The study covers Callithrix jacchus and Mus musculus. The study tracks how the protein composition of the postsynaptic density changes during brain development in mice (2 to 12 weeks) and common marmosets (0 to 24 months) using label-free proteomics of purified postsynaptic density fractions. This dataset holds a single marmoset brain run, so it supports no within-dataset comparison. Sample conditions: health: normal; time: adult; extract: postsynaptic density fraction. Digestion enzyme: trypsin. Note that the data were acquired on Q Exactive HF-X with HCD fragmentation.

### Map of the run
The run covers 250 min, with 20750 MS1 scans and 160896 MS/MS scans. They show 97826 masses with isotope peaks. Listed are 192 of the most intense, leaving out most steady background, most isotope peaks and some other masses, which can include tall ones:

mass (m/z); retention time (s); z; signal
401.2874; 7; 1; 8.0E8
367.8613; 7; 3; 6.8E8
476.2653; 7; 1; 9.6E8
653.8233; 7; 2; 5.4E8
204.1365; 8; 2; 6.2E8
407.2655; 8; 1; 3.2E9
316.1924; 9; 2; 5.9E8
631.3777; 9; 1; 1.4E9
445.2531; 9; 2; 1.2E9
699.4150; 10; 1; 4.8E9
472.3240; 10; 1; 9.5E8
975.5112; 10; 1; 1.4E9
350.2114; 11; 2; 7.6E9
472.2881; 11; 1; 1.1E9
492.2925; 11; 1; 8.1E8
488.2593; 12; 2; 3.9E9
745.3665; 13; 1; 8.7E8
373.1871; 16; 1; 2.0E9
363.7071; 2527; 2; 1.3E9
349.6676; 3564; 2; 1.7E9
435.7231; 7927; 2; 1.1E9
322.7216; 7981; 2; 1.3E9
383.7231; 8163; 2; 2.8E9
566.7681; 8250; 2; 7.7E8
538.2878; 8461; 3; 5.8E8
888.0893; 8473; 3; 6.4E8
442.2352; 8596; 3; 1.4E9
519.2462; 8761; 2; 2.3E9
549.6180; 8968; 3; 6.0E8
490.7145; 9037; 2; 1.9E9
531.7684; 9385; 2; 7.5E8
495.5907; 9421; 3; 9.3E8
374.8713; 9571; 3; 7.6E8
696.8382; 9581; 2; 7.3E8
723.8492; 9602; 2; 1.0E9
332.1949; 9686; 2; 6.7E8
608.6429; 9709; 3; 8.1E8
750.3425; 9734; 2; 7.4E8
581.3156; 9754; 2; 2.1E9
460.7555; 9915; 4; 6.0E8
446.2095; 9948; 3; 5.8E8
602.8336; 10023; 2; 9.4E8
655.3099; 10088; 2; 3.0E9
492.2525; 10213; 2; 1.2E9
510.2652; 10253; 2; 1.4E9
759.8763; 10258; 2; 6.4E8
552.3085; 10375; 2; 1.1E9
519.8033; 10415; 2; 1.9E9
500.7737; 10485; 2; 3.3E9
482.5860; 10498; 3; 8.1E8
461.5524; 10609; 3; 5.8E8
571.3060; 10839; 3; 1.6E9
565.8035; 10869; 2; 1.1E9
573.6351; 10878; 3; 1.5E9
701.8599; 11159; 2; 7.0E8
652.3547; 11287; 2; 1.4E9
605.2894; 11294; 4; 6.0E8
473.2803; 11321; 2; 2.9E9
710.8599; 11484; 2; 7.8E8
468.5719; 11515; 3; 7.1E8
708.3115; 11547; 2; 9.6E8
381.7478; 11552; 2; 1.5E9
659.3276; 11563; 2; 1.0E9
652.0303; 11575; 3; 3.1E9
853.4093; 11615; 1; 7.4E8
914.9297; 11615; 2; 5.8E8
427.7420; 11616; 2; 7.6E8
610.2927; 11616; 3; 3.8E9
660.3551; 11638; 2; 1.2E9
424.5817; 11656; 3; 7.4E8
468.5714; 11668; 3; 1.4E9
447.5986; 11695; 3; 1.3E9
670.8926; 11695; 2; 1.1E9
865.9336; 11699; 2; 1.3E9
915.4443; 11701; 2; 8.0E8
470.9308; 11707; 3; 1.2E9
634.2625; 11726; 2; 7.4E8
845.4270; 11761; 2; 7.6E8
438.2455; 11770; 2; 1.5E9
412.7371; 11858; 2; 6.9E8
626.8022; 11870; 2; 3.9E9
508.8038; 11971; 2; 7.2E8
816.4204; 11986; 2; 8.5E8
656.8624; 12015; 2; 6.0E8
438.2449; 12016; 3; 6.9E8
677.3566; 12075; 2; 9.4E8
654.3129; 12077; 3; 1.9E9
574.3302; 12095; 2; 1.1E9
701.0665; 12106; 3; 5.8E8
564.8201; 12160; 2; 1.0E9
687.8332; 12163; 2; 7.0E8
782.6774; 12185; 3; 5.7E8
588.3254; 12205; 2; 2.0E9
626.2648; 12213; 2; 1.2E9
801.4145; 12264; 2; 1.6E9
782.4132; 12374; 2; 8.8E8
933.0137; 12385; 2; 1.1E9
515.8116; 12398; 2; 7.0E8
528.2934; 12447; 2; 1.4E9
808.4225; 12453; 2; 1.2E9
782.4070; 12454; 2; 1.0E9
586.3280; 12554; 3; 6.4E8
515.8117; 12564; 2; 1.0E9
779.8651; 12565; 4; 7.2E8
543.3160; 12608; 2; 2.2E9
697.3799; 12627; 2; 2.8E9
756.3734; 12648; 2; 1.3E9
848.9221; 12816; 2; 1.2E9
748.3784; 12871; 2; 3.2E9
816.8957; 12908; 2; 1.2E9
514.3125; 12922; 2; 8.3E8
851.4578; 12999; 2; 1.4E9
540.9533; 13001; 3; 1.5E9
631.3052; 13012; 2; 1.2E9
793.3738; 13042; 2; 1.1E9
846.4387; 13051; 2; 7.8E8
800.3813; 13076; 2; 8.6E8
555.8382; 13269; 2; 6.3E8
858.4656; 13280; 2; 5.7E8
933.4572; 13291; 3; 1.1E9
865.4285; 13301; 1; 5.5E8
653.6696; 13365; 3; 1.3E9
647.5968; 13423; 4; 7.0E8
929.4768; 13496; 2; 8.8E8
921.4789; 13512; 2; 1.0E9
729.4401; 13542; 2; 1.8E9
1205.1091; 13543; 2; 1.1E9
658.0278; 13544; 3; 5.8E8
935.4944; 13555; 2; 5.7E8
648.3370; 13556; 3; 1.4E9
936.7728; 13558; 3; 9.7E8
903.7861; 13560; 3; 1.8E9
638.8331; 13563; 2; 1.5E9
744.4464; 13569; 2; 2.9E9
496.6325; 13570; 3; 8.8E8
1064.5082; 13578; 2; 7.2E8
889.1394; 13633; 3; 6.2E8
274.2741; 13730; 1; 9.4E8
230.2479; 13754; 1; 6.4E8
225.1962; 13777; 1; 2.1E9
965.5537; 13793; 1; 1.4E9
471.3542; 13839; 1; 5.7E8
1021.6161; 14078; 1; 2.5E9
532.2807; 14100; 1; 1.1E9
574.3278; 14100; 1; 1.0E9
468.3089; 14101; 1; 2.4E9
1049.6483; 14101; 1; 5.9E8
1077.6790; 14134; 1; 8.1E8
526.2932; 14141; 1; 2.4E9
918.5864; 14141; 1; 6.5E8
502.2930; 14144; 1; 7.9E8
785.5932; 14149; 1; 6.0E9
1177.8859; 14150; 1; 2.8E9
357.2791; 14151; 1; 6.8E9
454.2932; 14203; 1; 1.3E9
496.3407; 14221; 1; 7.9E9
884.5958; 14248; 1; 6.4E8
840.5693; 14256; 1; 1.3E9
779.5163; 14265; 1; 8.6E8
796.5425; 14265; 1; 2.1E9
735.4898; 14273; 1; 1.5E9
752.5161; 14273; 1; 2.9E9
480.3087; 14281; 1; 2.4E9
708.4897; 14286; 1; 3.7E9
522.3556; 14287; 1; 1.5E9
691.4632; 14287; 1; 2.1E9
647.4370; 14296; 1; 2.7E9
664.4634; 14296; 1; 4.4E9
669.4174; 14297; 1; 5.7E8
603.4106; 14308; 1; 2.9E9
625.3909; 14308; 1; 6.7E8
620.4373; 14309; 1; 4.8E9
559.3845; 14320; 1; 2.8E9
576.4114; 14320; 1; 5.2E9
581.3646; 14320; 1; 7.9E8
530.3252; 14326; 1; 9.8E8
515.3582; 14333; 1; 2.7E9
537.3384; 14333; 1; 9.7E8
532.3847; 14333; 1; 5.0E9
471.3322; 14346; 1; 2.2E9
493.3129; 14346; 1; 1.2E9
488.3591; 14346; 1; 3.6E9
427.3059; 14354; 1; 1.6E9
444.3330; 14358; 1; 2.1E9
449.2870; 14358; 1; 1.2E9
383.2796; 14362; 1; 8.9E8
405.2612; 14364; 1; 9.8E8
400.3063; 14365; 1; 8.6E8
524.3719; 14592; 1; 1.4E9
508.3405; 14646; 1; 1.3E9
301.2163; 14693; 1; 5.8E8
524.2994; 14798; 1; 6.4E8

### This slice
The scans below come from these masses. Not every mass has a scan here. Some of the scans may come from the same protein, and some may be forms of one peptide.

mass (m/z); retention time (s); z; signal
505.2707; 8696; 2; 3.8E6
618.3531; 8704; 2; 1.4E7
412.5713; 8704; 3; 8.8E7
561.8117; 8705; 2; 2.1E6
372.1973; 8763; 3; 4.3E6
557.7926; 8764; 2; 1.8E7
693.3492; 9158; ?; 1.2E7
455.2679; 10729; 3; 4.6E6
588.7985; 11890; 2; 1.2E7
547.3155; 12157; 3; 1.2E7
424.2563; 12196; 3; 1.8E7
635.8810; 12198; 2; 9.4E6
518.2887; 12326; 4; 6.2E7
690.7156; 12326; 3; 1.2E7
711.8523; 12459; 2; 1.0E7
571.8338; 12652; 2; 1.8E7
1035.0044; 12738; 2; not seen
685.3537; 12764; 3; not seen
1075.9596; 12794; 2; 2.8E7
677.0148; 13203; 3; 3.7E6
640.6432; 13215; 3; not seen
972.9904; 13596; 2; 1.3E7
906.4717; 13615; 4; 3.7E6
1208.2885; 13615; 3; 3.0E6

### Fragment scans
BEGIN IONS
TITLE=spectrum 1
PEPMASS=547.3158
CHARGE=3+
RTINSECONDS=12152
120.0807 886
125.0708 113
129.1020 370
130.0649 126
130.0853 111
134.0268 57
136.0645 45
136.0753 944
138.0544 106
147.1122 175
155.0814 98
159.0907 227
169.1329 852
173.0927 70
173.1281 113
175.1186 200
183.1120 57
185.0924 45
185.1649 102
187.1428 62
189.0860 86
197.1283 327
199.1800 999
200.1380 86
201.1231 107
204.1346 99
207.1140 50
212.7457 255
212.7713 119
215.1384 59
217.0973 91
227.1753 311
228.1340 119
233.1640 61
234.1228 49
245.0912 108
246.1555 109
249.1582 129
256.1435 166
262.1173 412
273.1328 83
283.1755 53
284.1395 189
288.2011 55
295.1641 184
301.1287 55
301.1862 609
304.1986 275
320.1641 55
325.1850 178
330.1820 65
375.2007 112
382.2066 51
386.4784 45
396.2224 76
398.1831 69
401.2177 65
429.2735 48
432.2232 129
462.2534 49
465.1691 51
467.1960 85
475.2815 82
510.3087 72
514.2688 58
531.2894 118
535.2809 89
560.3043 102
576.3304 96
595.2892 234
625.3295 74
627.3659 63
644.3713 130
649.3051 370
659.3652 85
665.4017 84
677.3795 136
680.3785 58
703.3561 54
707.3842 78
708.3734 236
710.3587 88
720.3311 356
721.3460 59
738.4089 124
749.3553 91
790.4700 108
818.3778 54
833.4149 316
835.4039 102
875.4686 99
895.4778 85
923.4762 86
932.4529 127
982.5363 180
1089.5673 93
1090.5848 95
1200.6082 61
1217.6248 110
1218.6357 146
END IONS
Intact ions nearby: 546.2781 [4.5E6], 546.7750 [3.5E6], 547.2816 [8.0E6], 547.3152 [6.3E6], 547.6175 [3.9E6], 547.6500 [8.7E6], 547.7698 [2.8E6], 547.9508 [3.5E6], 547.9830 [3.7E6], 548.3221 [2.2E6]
Fragment matches: 136.0753 -> Imm-Y; 199.1800 -> a2; 227.1753 -> b2; 295.1641 -> y2; 325.1850 -> internal-PVQ; 396.2224 -> internal-PVQA; 432.2232 -> y3; 595.2892 -> y4; 707.3842 -> y12++; 749.3553 -> y6; 1089.5673 -> y9; 1200.6082 -> y10-NH3; 1217.6248 -> y10; 1218.6357 -> y10 iso1
ID: ILPVQAIRPGYHYI [0.90]
Protein: 1-phosphatidylinositol 4,5-bisphosphate phosphodiesterase (PLCB1, U3EKX0)

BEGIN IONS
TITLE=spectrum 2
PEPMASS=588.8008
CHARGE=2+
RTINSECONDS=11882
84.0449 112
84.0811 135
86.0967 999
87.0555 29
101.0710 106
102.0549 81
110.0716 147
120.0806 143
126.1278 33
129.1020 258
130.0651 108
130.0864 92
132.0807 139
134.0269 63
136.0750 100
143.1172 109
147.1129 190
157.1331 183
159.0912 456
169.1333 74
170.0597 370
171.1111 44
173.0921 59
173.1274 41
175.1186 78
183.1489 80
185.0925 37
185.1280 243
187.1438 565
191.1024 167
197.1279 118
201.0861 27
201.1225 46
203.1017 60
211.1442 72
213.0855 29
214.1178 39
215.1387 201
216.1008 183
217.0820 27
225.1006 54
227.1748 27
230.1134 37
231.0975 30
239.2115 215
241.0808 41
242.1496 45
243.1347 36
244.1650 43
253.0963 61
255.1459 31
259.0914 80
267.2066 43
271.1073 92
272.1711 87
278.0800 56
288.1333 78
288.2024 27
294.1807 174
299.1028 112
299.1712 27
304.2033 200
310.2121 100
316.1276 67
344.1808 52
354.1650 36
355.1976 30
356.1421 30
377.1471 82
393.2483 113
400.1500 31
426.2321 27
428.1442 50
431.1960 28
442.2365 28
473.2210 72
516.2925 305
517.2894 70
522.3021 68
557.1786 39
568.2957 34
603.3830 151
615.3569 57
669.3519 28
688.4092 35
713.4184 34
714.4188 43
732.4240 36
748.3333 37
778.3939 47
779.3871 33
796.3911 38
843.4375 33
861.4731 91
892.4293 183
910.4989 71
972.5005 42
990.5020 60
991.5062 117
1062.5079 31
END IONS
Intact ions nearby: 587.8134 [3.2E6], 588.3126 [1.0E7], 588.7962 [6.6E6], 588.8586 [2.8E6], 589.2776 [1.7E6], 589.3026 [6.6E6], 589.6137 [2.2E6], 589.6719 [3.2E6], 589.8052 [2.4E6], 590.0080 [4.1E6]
Fragment matches: 84.0449 -> Imm-E-H2O; 84.0811 -> Imm-K-NH3; 86.0967 -> Imm-L/I; 102.0549 -> Imm-E; 120.0806 -> Imm-F; 129.1020 -> y1-H2O; 130.0864 -> y1-NH3; 147.1129 -> y1; 159.0912 -> Imm-W; 288.1333 -> a2; 294.1807 -> y2; 310.2121 -> internal-PIV; 316.1276 -> b2; 356.1421 -> internal-EEP; 393.2483 -> y3; 603.3830 -> y5; 714.4188 -> y6-H2O; 732.4240 -> y6; 861.4731 -> y7; 972.5005 -> y8-H2O; 990.5020 -> y8
ID: WEEEPIVFK [0.98]
Protein: 1-phosphatidylinositol 4,5-bisphosphate phosphodiesterase (PLCB1, U3EKX0)

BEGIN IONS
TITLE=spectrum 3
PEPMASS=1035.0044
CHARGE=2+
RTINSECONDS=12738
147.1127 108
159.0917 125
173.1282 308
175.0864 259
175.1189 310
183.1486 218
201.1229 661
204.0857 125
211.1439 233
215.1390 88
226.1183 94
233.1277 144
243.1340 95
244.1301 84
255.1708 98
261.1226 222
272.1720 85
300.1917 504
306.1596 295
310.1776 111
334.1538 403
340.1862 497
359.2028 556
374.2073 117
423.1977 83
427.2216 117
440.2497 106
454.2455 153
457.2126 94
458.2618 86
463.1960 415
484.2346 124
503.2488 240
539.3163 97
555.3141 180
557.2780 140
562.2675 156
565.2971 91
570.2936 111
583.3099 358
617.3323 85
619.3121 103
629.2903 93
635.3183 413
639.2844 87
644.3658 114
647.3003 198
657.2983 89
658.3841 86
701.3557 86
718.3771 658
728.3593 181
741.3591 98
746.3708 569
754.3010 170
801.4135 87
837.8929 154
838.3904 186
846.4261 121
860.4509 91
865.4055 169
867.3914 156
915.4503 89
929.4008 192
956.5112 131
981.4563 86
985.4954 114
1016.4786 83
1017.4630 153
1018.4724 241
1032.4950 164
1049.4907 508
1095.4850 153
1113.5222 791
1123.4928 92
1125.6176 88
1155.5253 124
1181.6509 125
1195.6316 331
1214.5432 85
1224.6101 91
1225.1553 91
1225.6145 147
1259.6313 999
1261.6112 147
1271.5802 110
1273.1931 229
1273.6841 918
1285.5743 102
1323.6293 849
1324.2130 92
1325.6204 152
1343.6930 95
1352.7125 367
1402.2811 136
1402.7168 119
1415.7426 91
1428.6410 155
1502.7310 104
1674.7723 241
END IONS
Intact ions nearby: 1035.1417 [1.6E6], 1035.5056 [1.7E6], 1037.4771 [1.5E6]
Fragment matches: 147.1127 -> y1; 233.1277 -> a2; 261.1226 -> b2; 310.1776 -> y2; 374.2073 -> b3; 457.2126 -> y3; 503.2488 -> b4; 570.2936 -> y4; 619.3121 -> a6; 629.2903 -> b6-H2O; 647.3003 -> b6; 718.3771 -> a7; 728.3593 -> b7-H2O; 746.3708 -> b7; 865.4055 -> y7-CH4SO; 929.4008 -> y7; 956.5112 -> b9; 1049.4907 -> y9-CH4SO; 1095.4850 -> y9-H2O; 1259.6313 -> y11-CH4SO; 1323.6293 -> y11
ID: YPLESGVPLPSPM(ox)DLM(ox)YK [0.99]
Protein: 1-phosphatidylinositol 4,5-bisphosphate phosphodiesterase (PLCB1, U3EKX0)

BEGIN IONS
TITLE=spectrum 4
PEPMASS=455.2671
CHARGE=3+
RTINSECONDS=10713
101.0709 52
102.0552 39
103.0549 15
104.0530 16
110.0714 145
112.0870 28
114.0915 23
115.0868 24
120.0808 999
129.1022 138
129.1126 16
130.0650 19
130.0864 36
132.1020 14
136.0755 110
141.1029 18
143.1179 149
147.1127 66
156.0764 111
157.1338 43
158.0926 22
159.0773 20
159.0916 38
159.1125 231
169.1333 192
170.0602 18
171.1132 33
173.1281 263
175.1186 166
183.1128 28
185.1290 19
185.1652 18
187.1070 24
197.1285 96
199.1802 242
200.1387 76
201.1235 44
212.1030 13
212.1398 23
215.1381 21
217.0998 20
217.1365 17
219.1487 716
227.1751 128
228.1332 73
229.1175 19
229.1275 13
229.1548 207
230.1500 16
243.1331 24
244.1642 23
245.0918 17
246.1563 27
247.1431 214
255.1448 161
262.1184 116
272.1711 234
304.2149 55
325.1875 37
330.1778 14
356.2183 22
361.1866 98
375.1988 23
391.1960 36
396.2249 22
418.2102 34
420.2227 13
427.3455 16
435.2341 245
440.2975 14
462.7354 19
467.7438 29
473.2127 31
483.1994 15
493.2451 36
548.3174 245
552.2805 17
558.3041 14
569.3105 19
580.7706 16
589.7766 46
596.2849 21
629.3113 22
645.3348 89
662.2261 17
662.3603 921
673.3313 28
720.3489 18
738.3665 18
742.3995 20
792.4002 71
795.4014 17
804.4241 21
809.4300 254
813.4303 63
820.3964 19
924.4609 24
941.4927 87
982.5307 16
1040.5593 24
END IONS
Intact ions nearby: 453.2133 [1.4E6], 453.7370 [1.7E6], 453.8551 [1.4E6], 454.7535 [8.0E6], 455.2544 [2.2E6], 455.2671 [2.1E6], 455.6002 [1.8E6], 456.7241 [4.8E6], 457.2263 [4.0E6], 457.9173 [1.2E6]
Against scan 1, this peptide measures about 276.15 Da lighter. Shared peaks include that scan's b2. Moved by the same mass, divided by the ion's charge: scan 1's y3 to 156.0764 (y1 here), y6 to 473.2127 (y4 here), y9 to 813.4303 (y7 here), y10 to 941.4927 (y8 here), y12++ to 569.3105 (y10++ here).
Fragment matches: 101.0709 -> Imm-Q; 110.0714 -> Imm-H; 112.0870 -> Imm-R-NH3; 129.1126 -> Imm-R; 136.0755 -> Imm-Y; 156.0764 -> y1; 199.1802 -> a2; 227.1751 -> b2; 462.7354 -> y8-NH3++; 473.2127 -> y4; 569.3105 -> y10++; 629.3113 -> y5; 742.3995 -> y6; 813.4303 -> y7; 924.4609 -> y8-NH3; 941.4927 -> y8; 1040.5593 -> y9
ID: ILPVQAIRPGYH [0.90]
Protein: 1-phosphatidylinositol 4,5-bisphosphate phosphodiesterase (PLCB1, U3EKX0)

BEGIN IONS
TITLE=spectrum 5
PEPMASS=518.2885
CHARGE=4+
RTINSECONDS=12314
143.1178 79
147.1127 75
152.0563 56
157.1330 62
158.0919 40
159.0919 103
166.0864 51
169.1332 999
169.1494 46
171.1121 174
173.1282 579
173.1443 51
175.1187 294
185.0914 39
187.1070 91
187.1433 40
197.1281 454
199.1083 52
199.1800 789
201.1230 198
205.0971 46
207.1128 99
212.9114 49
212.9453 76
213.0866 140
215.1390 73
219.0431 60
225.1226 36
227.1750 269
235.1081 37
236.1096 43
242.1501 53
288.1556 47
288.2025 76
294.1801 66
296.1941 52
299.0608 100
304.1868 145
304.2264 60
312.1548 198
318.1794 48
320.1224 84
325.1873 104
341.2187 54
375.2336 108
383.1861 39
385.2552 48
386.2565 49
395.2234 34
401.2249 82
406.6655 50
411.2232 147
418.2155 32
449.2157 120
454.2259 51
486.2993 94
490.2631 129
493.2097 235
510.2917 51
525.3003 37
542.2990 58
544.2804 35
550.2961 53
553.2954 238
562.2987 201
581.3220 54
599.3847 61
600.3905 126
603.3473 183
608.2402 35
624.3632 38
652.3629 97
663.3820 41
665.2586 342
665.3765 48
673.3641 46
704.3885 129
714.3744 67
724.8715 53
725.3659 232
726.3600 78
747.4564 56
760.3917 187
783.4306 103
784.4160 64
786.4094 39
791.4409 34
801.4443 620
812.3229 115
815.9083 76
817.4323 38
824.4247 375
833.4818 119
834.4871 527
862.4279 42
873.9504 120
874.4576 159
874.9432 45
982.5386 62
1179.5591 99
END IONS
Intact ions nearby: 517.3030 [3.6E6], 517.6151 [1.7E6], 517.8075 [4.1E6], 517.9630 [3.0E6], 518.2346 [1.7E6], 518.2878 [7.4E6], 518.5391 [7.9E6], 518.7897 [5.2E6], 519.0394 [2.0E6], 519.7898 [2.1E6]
Compared with scan 1, the neutral mass is about 430.20 Da heavier. Shared peaks include that scan's b2. Moved by the same mass: that scan's y2 to 725.3659 (y5 here), y3 to 862.4279 (y6 here), y6 to 1179.5591 (y9 here).
Fragment matches: 158.0919 -> y1-NH3; 175.1187 -> y1; 199.1800 -> a2; 227.1750 -> b2; 288.2025 -> y2; 325.1873 -> internal-PVQ; 449.2157 -> y3; 486.2993 -> b9-NH3++; 562.2987 -> y4; 724.8715 -> y11++; 725.3659 -> y5; 760.3917 -> y12++; 815.9083 -> y13-NH3++; 824.4247 -> y13++; 862.4279 -> y6; 873.9504 -> y14++; 874.4576 -> y14++ iso1; 1179.5591 -> y9
ID: ILPVQAIRPGYHYIC(cm)LR [0.99]
Protein: 1-phosphatidylinositol 4,5-bisphosphate phosphodiesterase (PLCB1, U3EKX0)

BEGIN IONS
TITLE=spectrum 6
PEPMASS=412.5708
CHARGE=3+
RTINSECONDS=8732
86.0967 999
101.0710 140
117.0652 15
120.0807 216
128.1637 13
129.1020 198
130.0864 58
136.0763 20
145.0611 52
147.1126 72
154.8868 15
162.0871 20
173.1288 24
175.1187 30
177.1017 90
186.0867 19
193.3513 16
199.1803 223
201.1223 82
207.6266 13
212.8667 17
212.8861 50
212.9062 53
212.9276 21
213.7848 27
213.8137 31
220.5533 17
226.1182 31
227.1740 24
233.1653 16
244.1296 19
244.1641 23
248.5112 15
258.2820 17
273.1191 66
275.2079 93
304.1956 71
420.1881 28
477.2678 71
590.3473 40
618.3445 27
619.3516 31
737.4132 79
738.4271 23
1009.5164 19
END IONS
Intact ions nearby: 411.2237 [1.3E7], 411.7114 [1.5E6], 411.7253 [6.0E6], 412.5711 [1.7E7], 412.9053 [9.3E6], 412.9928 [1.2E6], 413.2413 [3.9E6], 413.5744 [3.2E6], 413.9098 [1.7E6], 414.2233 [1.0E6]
Fragment matches: 86.0967 -> Imm-L/I; 101.0710 -> Imm-Q; 117.0652 -> internal-SG-CO; 120.0807 -> Imm-F; 129.1020 -> y1-H2O; 130.0864 -> y1-NH3; 145.0611 -> internal-SG; 147.1126 -> y1; 173.1288 -> internal-IS-CO; 186.0867 -> internal-GQ; 199.1803 -> a2; 201.1223 -> internal-IS; 227.1740 -> b2; 244.1296 -> internal-DK; 273.1191 -> internal-SGQ; 275.2079 -> y2; 420.1881 -> internal-SGQF; 477.2678 -> y4; 590.3473 -> y5; 737.4132 -> y6; 1009.5164 -> y9
ID: IISGQFLSDKK [0.99]
Protein: 1-phosphatidylinositol 4,5-bisphosphate phosphodiesterase (PLCB1, U3EKX0)

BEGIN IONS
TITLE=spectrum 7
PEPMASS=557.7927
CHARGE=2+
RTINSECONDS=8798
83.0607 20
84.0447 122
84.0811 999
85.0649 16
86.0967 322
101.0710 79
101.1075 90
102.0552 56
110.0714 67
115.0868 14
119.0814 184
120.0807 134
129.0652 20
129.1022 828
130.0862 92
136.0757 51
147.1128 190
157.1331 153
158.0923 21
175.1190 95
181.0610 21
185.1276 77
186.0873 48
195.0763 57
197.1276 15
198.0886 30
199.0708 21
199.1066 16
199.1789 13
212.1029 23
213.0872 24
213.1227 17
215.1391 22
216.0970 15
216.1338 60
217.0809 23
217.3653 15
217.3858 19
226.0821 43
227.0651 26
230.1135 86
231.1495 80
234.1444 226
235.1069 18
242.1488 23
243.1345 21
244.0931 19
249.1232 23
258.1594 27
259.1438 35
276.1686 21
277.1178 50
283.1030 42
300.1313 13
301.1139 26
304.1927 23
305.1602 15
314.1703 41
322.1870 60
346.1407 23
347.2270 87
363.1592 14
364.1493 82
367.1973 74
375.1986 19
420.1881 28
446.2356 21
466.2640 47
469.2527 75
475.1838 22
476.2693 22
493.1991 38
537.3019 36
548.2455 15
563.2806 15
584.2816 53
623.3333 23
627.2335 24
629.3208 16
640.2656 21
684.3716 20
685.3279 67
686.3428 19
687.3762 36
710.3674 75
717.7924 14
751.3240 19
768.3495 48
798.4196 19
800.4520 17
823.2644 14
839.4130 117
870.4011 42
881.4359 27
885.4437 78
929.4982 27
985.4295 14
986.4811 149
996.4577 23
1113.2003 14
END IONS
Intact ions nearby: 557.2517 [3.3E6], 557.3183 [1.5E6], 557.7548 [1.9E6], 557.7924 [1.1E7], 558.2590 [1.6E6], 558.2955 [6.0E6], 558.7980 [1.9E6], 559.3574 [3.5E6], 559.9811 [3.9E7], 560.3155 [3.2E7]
Fragment matches: 84.0447 -> Imm-E-H2O; 84.0811 -> Imm-K-NH3; 86.0967 -> Imm-L/I; 101.1075 -> a1; 102.0552 -> Imm-E; 120.0807 -> Imm-F; 129.1022 -> y1-H2O; 130.0862 -> y1-NH3; 147.1128 -> y1; 216.1338 -> y2-H2O; 234.1444 -> y2; 258.1594 -> b2-H2O; 259.1438 -> b2-NH3; 276.1686 -> b2; 346.1407 -> internal-FES-H2O; 347.2270 -> y3; 364.1493 -> internal-FES; 476.2693 -> y4; 623.3333 -> y5; 710.3674 -> y6; 751.3240 -> b6-NH3; 768.3495 -> b6; 839.4130 -> y7; 881.4359 -> b7; 986.4811 -> y8
ID: KFESFEISK [0.99]
Protein: 1-phosphatidylinositol 4,5-bisphosphate phosphodiesterase (PLCB1, U3EKX0)

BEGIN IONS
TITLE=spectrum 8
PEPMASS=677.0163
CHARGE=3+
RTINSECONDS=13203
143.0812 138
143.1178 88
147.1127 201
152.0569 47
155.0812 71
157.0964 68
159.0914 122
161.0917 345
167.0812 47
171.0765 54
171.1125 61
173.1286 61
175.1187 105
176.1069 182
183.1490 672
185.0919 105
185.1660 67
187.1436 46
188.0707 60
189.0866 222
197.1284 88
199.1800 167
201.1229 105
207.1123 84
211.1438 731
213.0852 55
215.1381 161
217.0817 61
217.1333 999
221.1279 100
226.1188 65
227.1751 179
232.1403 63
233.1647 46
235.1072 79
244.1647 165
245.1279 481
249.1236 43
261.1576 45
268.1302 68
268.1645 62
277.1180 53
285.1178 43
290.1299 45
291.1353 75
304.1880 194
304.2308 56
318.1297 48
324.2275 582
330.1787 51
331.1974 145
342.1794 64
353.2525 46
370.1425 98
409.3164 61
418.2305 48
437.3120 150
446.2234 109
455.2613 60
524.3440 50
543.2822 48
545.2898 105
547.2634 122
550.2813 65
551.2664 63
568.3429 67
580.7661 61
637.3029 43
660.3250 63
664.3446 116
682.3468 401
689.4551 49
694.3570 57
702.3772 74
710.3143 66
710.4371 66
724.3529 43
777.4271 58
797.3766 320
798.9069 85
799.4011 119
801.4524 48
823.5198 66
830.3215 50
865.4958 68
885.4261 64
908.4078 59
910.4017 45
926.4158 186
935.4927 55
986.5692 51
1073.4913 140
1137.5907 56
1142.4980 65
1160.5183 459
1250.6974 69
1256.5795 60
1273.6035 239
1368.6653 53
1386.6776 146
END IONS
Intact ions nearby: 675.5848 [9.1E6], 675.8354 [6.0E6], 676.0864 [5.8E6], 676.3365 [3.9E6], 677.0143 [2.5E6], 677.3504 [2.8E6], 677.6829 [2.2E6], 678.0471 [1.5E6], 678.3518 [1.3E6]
Fragment matches: 147.1127 -> y1; 157.0964 -> y3-H2O++; 161.0917 -> a2; 171.0765 -> b2-H2O; 189.0866 -> b2; 244.1647 -> y2; 268.1302 -> b3-H2O; 324.2275 -> internal-PIL; 331.1974 -> y3; 342.1794 -> internal-PFP; 437.3120 -> internal-PILL; 446.2234 -> y4; 455.2613 -> internal-PFPI; 524.3440 -> internal-PILLS; 545.2898 -> y5; 580.7661 -> y10++; 637.3029 -> y11++; 664.3446 -> y6-H2O; 682.3468 -> y6; 797.3766 -> y7; 798.9069 -> y14++; 908.4078 -> y8-H2O; 926.4158 -> y8; 1073.4913 -> y9; 1142.4980 -> y10-H2O; 1160.5183 -> y10; 1256.5795 -> y11-NH3; 1273.6035 -> y11; 1368.6653 -> y12-H2O; 1386.6776 -> y12
ID: TSPFPILLSFEN(deam)HVDSPK [0.99]
Protein: 1-phosphatidylinositol 4,5-bisphosphate phosphodiesterase (PLCB1, U3EKX0)

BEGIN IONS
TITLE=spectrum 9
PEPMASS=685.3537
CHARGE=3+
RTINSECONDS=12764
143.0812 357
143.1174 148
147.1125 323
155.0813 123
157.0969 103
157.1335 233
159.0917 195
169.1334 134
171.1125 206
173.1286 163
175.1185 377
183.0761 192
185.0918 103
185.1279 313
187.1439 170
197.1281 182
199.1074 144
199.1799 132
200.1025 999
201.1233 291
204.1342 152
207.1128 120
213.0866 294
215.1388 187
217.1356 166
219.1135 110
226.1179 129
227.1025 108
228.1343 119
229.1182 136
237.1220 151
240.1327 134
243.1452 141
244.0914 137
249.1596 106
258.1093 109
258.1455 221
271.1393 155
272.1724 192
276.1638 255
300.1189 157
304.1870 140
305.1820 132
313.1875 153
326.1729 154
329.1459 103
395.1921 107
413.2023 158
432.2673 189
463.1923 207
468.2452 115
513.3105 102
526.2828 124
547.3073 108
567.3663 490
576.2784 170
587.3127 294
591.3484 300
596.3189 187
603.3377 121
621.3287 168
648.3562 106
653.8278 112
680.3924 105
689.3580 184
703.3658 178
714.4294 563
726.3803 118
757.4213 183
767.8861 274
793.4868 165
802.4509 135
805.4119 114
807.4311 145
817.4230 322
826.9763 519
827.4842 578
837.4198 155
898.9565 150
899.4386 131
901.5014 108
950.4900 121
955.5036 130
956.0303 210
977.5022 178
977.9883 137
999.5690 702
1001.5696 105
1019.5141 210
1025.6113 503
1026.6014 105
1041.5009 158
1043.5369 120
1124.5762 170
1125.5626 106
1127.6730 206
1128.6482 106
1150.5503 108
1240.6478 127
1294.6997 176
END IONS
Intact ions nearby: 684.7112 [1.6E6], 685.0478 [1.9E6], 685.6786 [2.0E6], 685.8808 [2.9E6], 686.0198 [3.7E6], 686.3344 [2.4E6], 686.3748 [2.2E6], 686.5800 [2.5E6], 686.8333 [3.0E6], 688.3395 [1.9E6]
Fragment matches: 157.0969 -> b2; 175.1185 -> y1; 240.1327 -> b3-H2O; 258.1455 -> b3; 432.2673 -> y3; 587.3127 -> y10-H2O++; 596.3189 -> y10++; 653.8278 -> y11++; 703.3658 -> y12++; 767.8861 -> y13++; 817.4230 -> y14++; 898.9565 -> y15++; 977.9883 -> y17++
ID: VGTYVEVDMFGLPVDTRR [0.90]
Protein: 1-phosphatidylinositol 4,5-bisphosphate phosphodiesterase (PLCB1, U3EKX0)
Probable co-eluting peptide: AAGAEPDSILKPELLSAIEK, charge 3, m/z 684.71; its peaks: 143.0812 -> b2; 147.1125 -> y1; 200.1025 -> b3; 271.1393 -> b4; 547.3073 -> y5; 999.5690 -> y9; 1127.6730 -> y10

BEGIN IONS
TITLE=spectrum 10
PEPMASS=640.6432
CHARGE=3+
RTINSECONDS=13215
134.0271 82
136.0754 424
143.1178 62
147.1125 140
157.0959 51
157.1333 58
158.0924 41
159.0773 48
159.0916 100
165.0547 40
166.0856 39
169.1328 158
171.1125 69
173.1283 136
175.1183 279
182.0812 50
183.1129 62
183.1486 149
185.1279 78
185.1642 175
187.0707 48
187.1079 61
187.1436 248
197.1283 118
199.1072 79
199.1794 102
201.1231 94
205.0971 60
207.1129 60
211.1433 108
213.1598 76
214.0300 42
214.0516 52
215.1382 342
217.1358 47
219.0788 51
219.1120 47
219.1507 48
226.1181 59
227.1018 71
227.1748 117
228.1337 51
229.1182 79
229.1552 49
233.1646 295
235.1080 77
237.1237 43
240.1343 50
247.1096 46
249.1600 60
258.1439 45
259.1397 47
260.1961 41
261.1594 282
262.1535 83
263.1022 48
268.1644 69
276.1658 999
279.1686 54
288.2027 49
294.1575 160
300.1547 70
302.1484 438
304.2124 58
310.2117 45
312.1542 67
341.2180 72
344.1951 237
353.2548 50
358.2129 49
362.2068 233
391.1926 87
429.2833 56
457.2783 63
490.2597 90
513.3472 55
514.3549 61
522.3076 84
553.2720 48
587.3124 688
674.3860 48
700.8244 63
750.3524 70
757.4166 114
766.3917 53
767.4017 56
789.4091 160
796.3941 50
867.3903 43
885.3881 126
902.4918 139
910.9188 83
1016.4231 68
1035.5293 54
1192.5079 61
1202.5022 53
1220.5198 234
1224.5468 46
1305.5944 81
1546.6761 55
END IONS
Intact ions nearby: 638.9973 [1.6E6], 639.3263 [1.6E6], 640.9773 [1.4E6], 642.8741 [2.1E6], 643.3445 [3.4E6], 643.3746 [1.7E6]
Compared with scan 9, the neutral mass is about 134.13 Da lighter. The peaks in common include that scan's b2, b3 and y1. Shifted by that mass, divided by the ion's charge: that scan's y13++ to 700.8244 (y12++ here), y14++ to 750.3524 (y13++ here), y17++ to 910.9188 (y16++ here).
Fragment matches: 136.0754 -> Imm-Y; 157.0959 -> b2; 158.0924 -> y1-NH3; 175.1183 -> y1; 237.1237 -> y4-NH3++; 240.1343 -> b3-H2O; 258.1439 -> b3; 259.1397 -> y2-NH3; 268.1644 -> internal-GLP; 276.1658 -> y2; 294.1575 -> y5++; 310.2117 -> internal-LPV; 312.1542 -> internal-PVD; 391.1926 -> y3; 490.2597 -> y4; 587.3124 -> y5; 700.8244 -> y12++; 750.3524 -> y13++; 757.4166 -> y7; 867.3903 -> b8-H2O; 885.3881 -> b8; 910.9188 -> y16++; 1016.4231 -> b9; 1035.5293 -> y9; 1202.5022 -> b11-H2O; 1220.5198 -> b11
ID: VGTYVEVDMFGLPVDTR + a sodium ion in place of a proton (+21.982 Da) (site open) [0.90]
Protein: 1-phosphatidylinositol 4,5-bisphosphate phosphodiesterase (PLCB1, U3EKX0)

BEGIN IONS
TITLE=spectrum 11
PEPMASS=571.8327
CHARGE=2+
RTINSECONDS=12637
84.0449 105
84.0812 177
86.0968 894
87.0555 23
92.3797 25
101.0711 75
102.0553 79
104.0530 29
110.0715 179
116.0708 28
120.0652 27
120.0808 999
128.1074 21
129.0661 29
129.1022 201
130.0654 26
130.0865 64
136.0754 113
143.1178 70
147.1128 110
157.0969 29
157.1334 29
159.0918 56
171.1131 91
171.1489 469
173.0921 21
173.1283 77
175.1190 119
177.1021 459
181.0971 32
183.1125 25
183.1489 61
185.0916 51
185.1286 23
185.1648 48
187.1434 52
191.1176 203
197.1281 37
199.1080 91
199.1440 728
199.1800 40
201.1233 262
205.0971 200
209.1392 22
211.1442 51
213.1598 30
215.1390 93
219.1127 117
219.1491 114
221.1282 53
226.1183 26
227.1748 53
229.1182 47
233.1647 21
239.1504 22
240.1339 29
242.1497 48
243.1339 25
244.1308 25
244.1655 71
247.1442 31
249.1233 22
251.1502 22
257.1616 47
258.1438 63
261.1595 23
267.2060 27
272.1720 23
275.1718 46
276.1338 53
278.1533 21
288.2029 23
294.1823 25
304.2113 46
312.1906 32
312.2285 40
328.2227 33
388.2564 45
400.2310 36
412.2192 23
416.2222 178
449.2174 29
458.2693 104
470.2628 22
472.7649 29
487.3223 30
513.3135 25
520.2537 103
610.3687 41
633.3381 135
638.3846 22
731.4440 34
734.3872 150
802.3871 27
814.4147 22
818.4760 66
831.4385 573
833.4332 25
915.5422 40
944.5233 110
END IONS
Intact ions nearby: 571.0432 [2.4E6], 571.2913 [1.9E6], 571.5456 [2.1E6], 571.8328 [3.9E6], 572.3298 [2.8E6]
Fragment matches: 86.0968 -> Imm-L/I; 171.1489 -> a2; 175.1190 -> y1; 199.1440 -> b2; 288.2029 -> y2; 294.1823 -> internal-LPT-H2O; 312.1906 -> internal-LPT; 312.2285 -> b3; 416.2222 -> y7++; 449.2174 -> y3; 472.7649 -> y8++; 520.2537 -> y4; 633.3381 -> y5; 734.3872 -> y6; 814.4147 -> y7-NH3; 831.4385 -> y7; 944.5233 -> y8
ID: VVLPTLAC(cm)LR [0.99]
Protein: 1-phosphatidylinositol 4,5-bisphosphate phosphodiesterase (PLCB1, U3EKX0)

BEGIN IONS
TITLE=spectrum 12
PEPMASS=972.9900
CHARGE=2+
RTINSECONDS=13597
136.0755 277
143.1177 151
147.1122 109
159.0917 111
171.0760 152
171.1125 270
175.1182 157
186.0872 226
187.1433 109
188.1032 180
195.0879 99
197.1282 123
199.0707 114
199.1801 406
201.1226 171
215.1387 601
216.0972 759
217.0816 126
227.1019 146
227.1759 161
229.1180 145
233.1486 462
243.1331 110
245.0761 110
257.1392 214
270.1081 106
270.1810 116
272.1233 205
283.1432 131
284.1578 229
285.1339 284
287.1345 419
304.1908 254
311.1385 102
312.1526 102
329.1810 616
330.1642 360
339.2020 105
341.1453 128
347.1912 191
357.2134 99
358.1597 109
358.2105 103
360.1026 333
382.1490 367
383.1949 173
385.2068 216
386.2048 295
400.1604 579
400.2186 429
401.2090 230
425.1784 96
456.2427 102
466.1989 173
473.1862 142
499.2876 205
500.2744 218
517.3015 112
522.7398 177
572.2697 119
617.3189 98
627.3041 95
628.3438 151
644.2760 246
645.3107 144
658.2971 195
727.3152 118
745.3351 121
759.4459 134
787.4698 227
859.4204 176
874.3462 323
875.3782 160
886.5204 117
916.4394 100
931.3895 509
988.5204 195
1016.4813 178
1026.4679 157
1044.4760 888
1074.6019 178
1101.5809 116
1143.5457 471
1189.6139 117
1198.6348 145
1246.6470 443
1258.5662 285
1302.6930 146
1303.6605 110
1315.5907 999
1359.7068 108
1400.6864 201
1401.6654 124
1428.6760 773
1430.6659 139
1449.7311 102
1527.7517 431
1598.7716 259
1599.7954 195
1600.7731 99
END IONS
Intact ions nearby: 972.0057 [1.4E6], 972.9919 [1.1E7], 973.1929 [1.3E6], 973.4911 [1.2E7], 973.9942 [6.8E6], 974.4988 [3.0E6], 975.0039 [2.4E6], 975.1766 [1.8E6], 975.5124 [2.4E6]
Fragment matches: 143.1177 -> internal-GI-CO; 171.1125 -> internal-GI; 186.0872 -> internal-AN; 188.1032 -> internal-NT-CO; 215.1387 -> y2-H2O; 216.0972 -> internal-NT; 233.1486 -> y2; 257.1392 -> a2; 270.1810 -> internal-GIV; 272.1233 -> internal-VDG; 285.1339 -> b2; 287.1345 -> internal-ANT; 329.1810 -> y3-H2O; 330.1642 -> y3-NH3; 347.1912 -> y3; 382.1490 -> b3-H2O; 385.2068 -> internal-GIVD; 386.2048 -> internal-VANT; 400.1604 -> b3; 400.2186 -> y4-H2O; 499.2876 -> y5-H2O; 500.2744 -> y5-NH3; 517.3015 -> y5; 522.7398 -> b9++; 572.2697 -> b10++; 644.2760 -> b5; 658.2971 -> b12++; 727.3152 -> b6-H2O; 745.3351 -> b6; 931.3895 -> b8; 1016.4813 -> a9; 1026.4679 -> b9-H2O; 1044.4760 -> b9; 1143.5457 -> b10; 1258.5662 -> b11; 1315.5907 -> b12; 1400.6864 -> a13; 1428.6760 -> b13; 1527.7517 -> b14; 1598.7716 -> b15
ID: HFDPFTEGIVDGIVANTL [0.99]
Protein: 1-phosphatidylinositol 4,5-bisphosphate phosphodiesterase (PLCB1, U3EKX0)

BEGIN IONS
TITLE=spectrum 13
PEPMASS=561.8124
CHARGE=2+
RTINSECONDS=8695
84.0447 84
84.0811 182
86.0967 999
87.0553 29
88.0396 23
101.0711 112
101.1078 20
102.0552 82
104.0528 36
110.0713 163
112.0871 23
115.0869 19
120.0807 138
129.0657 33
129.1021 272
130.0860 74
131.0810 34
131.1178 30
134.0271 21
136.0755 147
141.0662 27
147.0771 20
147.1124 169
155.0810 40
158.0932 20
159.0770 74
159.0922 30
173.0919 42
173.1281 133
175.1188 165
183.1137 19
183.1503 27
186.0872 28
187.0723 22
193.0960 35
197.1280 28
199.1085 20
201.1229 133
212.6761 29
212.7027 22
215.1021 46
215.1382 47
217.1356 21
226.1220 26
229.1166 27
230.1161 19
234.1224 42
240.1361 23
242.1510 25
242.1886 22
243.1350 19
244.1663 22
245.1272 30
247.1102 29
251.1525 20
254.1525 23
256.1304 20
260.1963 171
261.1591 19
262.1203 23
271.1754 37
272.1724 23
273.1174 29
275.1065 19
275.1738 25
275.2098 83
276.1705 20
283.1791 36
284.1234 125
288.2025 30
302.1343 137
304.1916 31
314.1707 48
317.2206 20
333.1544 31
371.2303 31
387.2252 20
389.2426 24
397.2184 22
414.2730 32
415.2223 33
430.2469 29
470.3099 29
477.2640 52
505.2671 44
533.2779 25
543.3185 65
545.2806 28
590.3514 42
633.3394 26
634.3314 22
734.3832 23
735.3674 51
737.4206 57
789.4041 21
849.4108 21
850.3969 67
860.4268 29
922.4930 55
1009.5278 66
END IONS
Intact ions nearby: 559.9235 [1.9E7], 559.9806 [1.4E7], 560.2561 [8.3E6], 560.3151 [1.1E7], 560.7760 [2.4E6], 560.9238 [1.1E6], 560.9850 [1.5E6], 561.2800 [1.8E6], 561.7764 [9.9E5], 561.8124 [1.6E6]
Relative to scan 6, this peptide measures about 113.08 Da lighter. The two peak together, so the shorter may have broken off the longer in the ion source. Shared peaks include that scan's y1, y2, y4, y5, y6 and y9.
Fragment matches: 84.0447 -> Imm-Q-NH3; 84.0811 -> Imm-K-NH3; 86.0967 -> Imm-L/I; 88.0396 -> Imm-D; 101.0711 -> Imm-Q; 101.1078 -> Imm-K; 120.0807 -> Imm-F; 129.1021 -> y1-H2O; 130.0860 -> y1-NH3; 147.1124 -> y1; 173.1281 -> a2; 183.1137 -> b2-H2O; 201.1229 -> b2; 240.1361 -> b3-H2O; 273.1174 -> internal-SGQ; 275.2098 -> y2; 333.1544 -> internal-GQF; 477.2640 -> y4; 505.2671 -> y9++; 533.2779 -> b5; 590.3514 -> y5; 737.4206 -> y6; 922.4930 -> y8; 1009.5278 -> y9
ID: ISGQFLSDKK [0.99]
Protein: 1-phosphatidylinositol 4,5-bisphosphate phosphodiesterase (PLCB1, U3EKX0) (or a close relative)

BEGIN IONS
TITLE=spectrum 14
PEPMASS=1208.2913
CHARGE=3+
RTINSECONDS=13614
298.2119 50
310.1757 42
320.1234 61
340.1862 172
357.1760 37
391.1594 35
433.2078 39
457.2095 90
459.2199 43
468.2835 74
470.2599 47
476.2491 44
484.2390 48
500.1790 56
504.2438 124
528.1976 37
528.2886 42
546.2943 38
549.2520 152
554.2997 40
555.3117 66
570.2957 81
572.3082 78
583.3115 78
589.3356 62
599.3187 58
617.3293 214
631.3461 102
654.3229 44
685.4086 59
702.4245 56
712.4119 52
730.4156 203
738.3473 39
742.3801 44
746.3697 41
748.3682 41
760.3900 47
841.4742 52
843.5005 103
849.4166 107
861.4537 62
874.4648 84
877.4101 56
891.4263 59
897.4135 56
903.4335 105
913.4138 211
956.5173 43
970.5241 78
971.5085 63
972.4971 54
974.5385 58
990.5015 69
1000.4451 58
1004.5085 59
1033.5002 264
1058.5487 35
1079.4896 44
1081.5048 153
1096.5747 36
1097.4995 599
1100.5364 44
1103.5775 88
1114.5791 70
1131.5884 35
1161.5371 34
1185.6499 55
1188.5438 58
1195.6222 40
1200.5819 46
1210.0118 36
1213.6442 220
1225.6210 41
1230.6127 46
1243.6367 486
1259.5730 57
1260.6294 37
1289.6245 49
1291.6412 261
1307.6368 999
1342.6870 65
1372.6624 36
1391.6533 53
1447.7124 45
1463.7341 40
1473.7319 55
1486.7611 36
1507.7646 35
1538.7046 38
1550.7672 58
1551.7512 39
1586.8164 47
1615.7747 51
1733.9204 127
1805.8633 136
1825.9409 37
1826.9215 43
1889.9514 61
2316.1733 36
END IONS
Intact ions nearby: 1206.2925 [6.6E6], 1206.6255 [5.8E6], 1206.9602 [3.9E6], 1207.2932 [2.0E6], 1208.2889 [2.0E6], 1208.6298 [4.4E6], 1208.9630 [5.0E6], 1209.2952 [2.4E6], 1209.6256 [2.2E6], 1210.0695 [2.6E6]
Against scan 3, this peptide measures about 1553.86 Da heavier. Recurring here: that scan's y2, y3 and y4.
Fragment matches: 298.2119 -> internal-ALL; 310.1757 -> y2; 320.1234 -> internal-FGD; 340.1862 -> internal-EPL; 357.1760 -> internal-GDAL; 391.1594 -> internal-FGDA; 433.2078 -> internal-IFGD; 457.2095 -> y3; 468.2835 -> internal-PLEK; 484.2390 -> internal-PLESG; 528.2886 -> b5-H2O; 546.2943 -> b5; 549.2520 -> y9++; 570.2957 -> y4; 583.3115 -> internal-PLESGV; 589.3356 -> a6; 599.3187 -> b6-H2O; 617.3293 -> b6; 631.3461 -> internal-PLEKY; 654.3229 -> y11++; 712.4119 -> b7-H2O; 730.4156 -> b7; 843.5005 -> b8; 849.4166 -> y7-CH4SO; 913.4138 -> y7; 956.5173 -> b9-H2O; 974.5385 -> b9; 1000.4451 -> y8; 1033.5002 -> y9-CH4SO; 1079.4896 -> y9-H2O; 1097.4995 -> y9; 1103.5775 -> b10; 1243.6367 -> y11-CH4SO; 1260.6294 -> y22++; 1289.6245 -> y11-H2O; 1307.6368 -> y11; 1463.7341 -> y13; 1486.7611 -> y14-CH4SO; 1550.7672 -> y14; 1733.9204 -> b15; 1825.9409 -> y17-CH4SO; 1889.9514 -> y17
ID: LIFGDALLMEPLEKYPLESGVPLPSPMDLM(ox)YK [0.95]
Protein: 1-phosphatidylinositol 4,5-bisphosphate phosphodiesterase (PLCB1, U3EKX0)

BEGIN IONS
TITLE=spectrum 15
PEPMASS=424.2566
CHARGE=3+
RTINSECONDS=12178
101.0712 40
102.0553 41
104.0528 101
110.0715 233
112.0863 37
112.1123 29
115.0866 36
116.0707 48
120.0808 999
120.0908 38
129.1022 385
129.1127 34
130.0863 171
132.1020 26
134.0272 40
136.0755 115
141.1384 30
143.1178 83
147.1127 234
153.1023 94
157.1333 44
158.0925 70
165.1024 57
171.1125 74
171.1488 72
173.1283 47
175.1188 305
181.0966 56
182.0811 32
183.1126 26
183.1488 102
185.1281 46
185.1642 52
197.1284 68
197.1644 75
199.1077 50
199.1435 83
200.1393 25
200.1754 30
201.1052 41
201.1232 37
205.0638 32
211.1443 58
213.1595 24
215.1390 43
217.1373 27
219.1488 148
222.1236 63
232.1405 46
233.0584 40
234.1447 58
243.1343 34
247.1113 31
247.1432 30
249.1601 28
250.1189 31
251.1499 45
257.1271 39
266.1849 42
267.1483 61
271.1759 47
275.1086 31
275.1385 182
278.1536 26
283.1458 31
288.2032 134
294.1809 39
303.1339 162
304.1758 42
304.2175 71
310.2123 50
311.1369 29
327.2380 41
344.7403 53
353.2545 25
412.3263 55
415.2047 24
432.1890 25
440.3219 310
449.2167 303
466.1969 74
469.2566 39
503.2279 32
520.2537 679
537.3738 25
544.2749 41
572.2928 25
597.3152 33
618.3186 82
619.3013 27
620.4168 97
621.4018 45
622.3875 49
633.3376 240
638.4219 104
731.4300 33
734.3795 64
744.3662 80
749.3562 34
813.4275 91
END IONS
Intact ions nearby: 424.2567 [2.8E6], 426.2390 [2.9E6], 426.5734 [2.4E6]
Against scan 11, the neutral mass is about 128.10 Da heavier. Shared peaks include scan 11's y1, y2, y3, y4, y5 and y6. Shifted by that mass: scan 11's b2 to 327.2380 (b3 here), b3 to 440.3219 (b4 here).
Fragment matches: 112.0863 -> Imm-R-NH3; 129.1127 -> Imm-R; 158.0925 -> y1-NH3; 175.1188 -> y1; 200.1754 -> a2; 211.1443 -> b2-NH3; 271.1759 -> y2-NH3; 288.2032 -> y2; 310.2123 -> b3-NH3; 327.2380 -> b3; 412.3263 -> a4; 432.1890 -> y3-NH3; 440.3219 -> b4; 449.2167 -> y3; 503.2279 -> y4-NH3; 520.2537 -> y4; 537.3738 -> b5; 620.4168 -> b6-H2O; 621.4018 -> b6-NH3; 633.3376 -> y5; 638.4219 -> b6; 734.3795 -> y6; 813.4275 -> y7-H2O
ID: KVVLPTLAC(cm)LR [0.99]
Protein: 1-phosphatidylinositol 4,5-bisphosphate phosphodiesterase (PLCB1, U3EKX0)

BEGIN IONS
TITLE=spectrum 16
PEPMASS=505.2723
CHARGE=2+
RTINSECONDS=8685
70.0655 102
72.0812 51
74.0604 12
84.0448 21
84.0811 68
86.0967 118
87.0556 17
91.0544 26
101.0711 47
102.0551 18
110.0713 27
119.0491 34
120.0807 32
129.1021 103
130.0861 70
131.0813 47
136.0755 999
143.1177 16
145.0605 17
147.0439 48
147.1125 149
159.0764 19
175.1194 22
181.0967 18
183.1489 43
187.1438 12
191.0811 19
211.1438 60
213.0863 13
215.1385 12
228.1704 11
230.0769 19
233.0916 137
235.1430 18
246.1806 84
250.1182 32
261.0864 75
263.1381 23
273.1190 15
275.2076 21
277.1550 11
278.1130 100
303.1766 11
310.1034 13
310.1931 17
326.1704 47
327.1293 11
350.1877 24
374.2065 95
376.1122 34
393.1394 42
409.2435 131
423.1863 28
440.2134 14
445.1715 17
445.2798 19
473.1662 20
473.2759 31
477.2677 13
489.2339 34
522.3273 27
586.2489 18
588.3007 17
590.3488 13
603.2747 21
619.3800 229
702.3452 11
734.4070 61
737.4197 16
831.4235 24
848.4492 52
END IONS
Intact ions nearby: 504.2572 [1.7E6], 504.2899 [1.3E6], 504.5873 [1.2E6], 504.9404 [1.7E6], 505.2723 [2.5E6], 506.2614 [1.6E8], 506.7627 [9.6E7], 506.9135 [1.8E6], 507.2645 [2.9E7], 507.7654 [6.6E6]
Against scan 13, the neutral mass is about 113.08 Da lighter. Shared peaks include scan 13's y1, y2, y4, y5 and y6.
Fragment matches: 84.0448 -> Imm-Q-NH3; 84.0811 -> Imm-K-NH3; 86.0967 -> Imm-L/I; 101.0711 -> Imm-Q; 120.0807 -> Imm-F; 129.1021 -> y1-H2O; 130.0861 -> y1-NH3; 145.0605 -> b2; 147.1125 -> y1; 273.1190 -> b3; 275.2076 -> y2; 477.2677 -> y4; 590.3488 -> y5; 603.2747 -> b6-NH3; 737.4197 -> y6; 848.4492 -> y7-NH3
ID: SGQFLSDKK [0.90]
Protein: 1-phosphatidylinositol 4,5-bisphosphate phosphodiesterase (PLCB1, U3EKX0) (or a close relative)

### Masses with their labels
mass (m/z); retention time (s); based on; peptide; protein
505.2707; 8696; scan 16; SGQFLSDKK; PLCB1 (or a close relative)
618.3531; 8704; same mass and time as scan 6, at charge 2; IISGQFLSDKK; PLCB1
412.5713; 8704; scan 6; IISGQFLSDKK; PLCB1
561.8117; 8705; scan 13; ISGQFLSDKK; PLCB1 (or a close relative)
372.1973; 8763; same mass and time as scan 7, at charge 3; KFESFEISK; PLCB1
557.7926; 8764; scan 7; KFESFEISK; PLCB1
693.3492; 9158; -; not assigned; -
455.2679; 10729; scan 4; ILPVQAIRPGYH; PLCB1
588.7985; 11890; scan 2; WEEEPIVFK; PLCB1
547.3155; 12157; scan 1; ILPVQAIRPGYHYI; PLCB1
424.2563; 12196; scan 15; KVVLPTLAC(cm)LR; PLCB1
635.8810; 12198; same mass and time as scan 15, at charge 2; KVVLPTLAC(cm)LR; PLCB1
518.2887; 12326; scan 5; ILPVQAIRPGYHYIC(cm)LR; PLCB1
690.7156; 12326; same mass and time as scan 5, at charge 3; ILPVQAIRPGYHYIC(cm)LR; PLCB1
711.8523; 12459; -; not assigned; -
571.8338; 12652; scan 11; VVLPTLAC(cm)LR; PLCB1
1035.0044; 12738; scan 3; YPLESGVPLPSPM(ox)DLM(ox)YK; PLCB1
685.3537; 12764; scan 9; VGTYVEVDMFGLPVDTRR; PLCB1
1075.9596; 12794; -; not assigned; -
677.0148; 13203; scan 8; TSPFPILLSFEN(deam)HVDSPK; PLCB1
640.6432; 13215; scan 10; VGTYVEVDMFGLPVDTR plus a sodium ion in place of a proton (+21.982 Da), site not determined; PLCB1
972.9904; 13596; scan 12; HFDPFTEGIVDGIVANTL; PLCB1
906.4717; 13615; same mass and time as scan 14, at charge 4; LIFGDALLMEPLEKYPLESGVPLPSPMDLM(ox)YK; PLCB1
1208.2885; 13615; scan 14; LIFGDALLMEPLEKYPLESGVPLPSPMDLM(ox)YK; PLCB1

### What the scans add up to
- Scans 1, 2, 3, 4, 5, 6, 7, 8, 9, 10, 11, 12, 13, 14, 15 and 16: 16 peptides of 1-phosphatidylinositol 4,5-bisphosphate phosphodiesterase (PLCB1, U3EKX0). These scans cover residues 402-419, 430-461, 551-559, 661-678, 682-710, 727-746 and 761-777 of its 1216 residues. 2 of the peptides could also come from a close relative.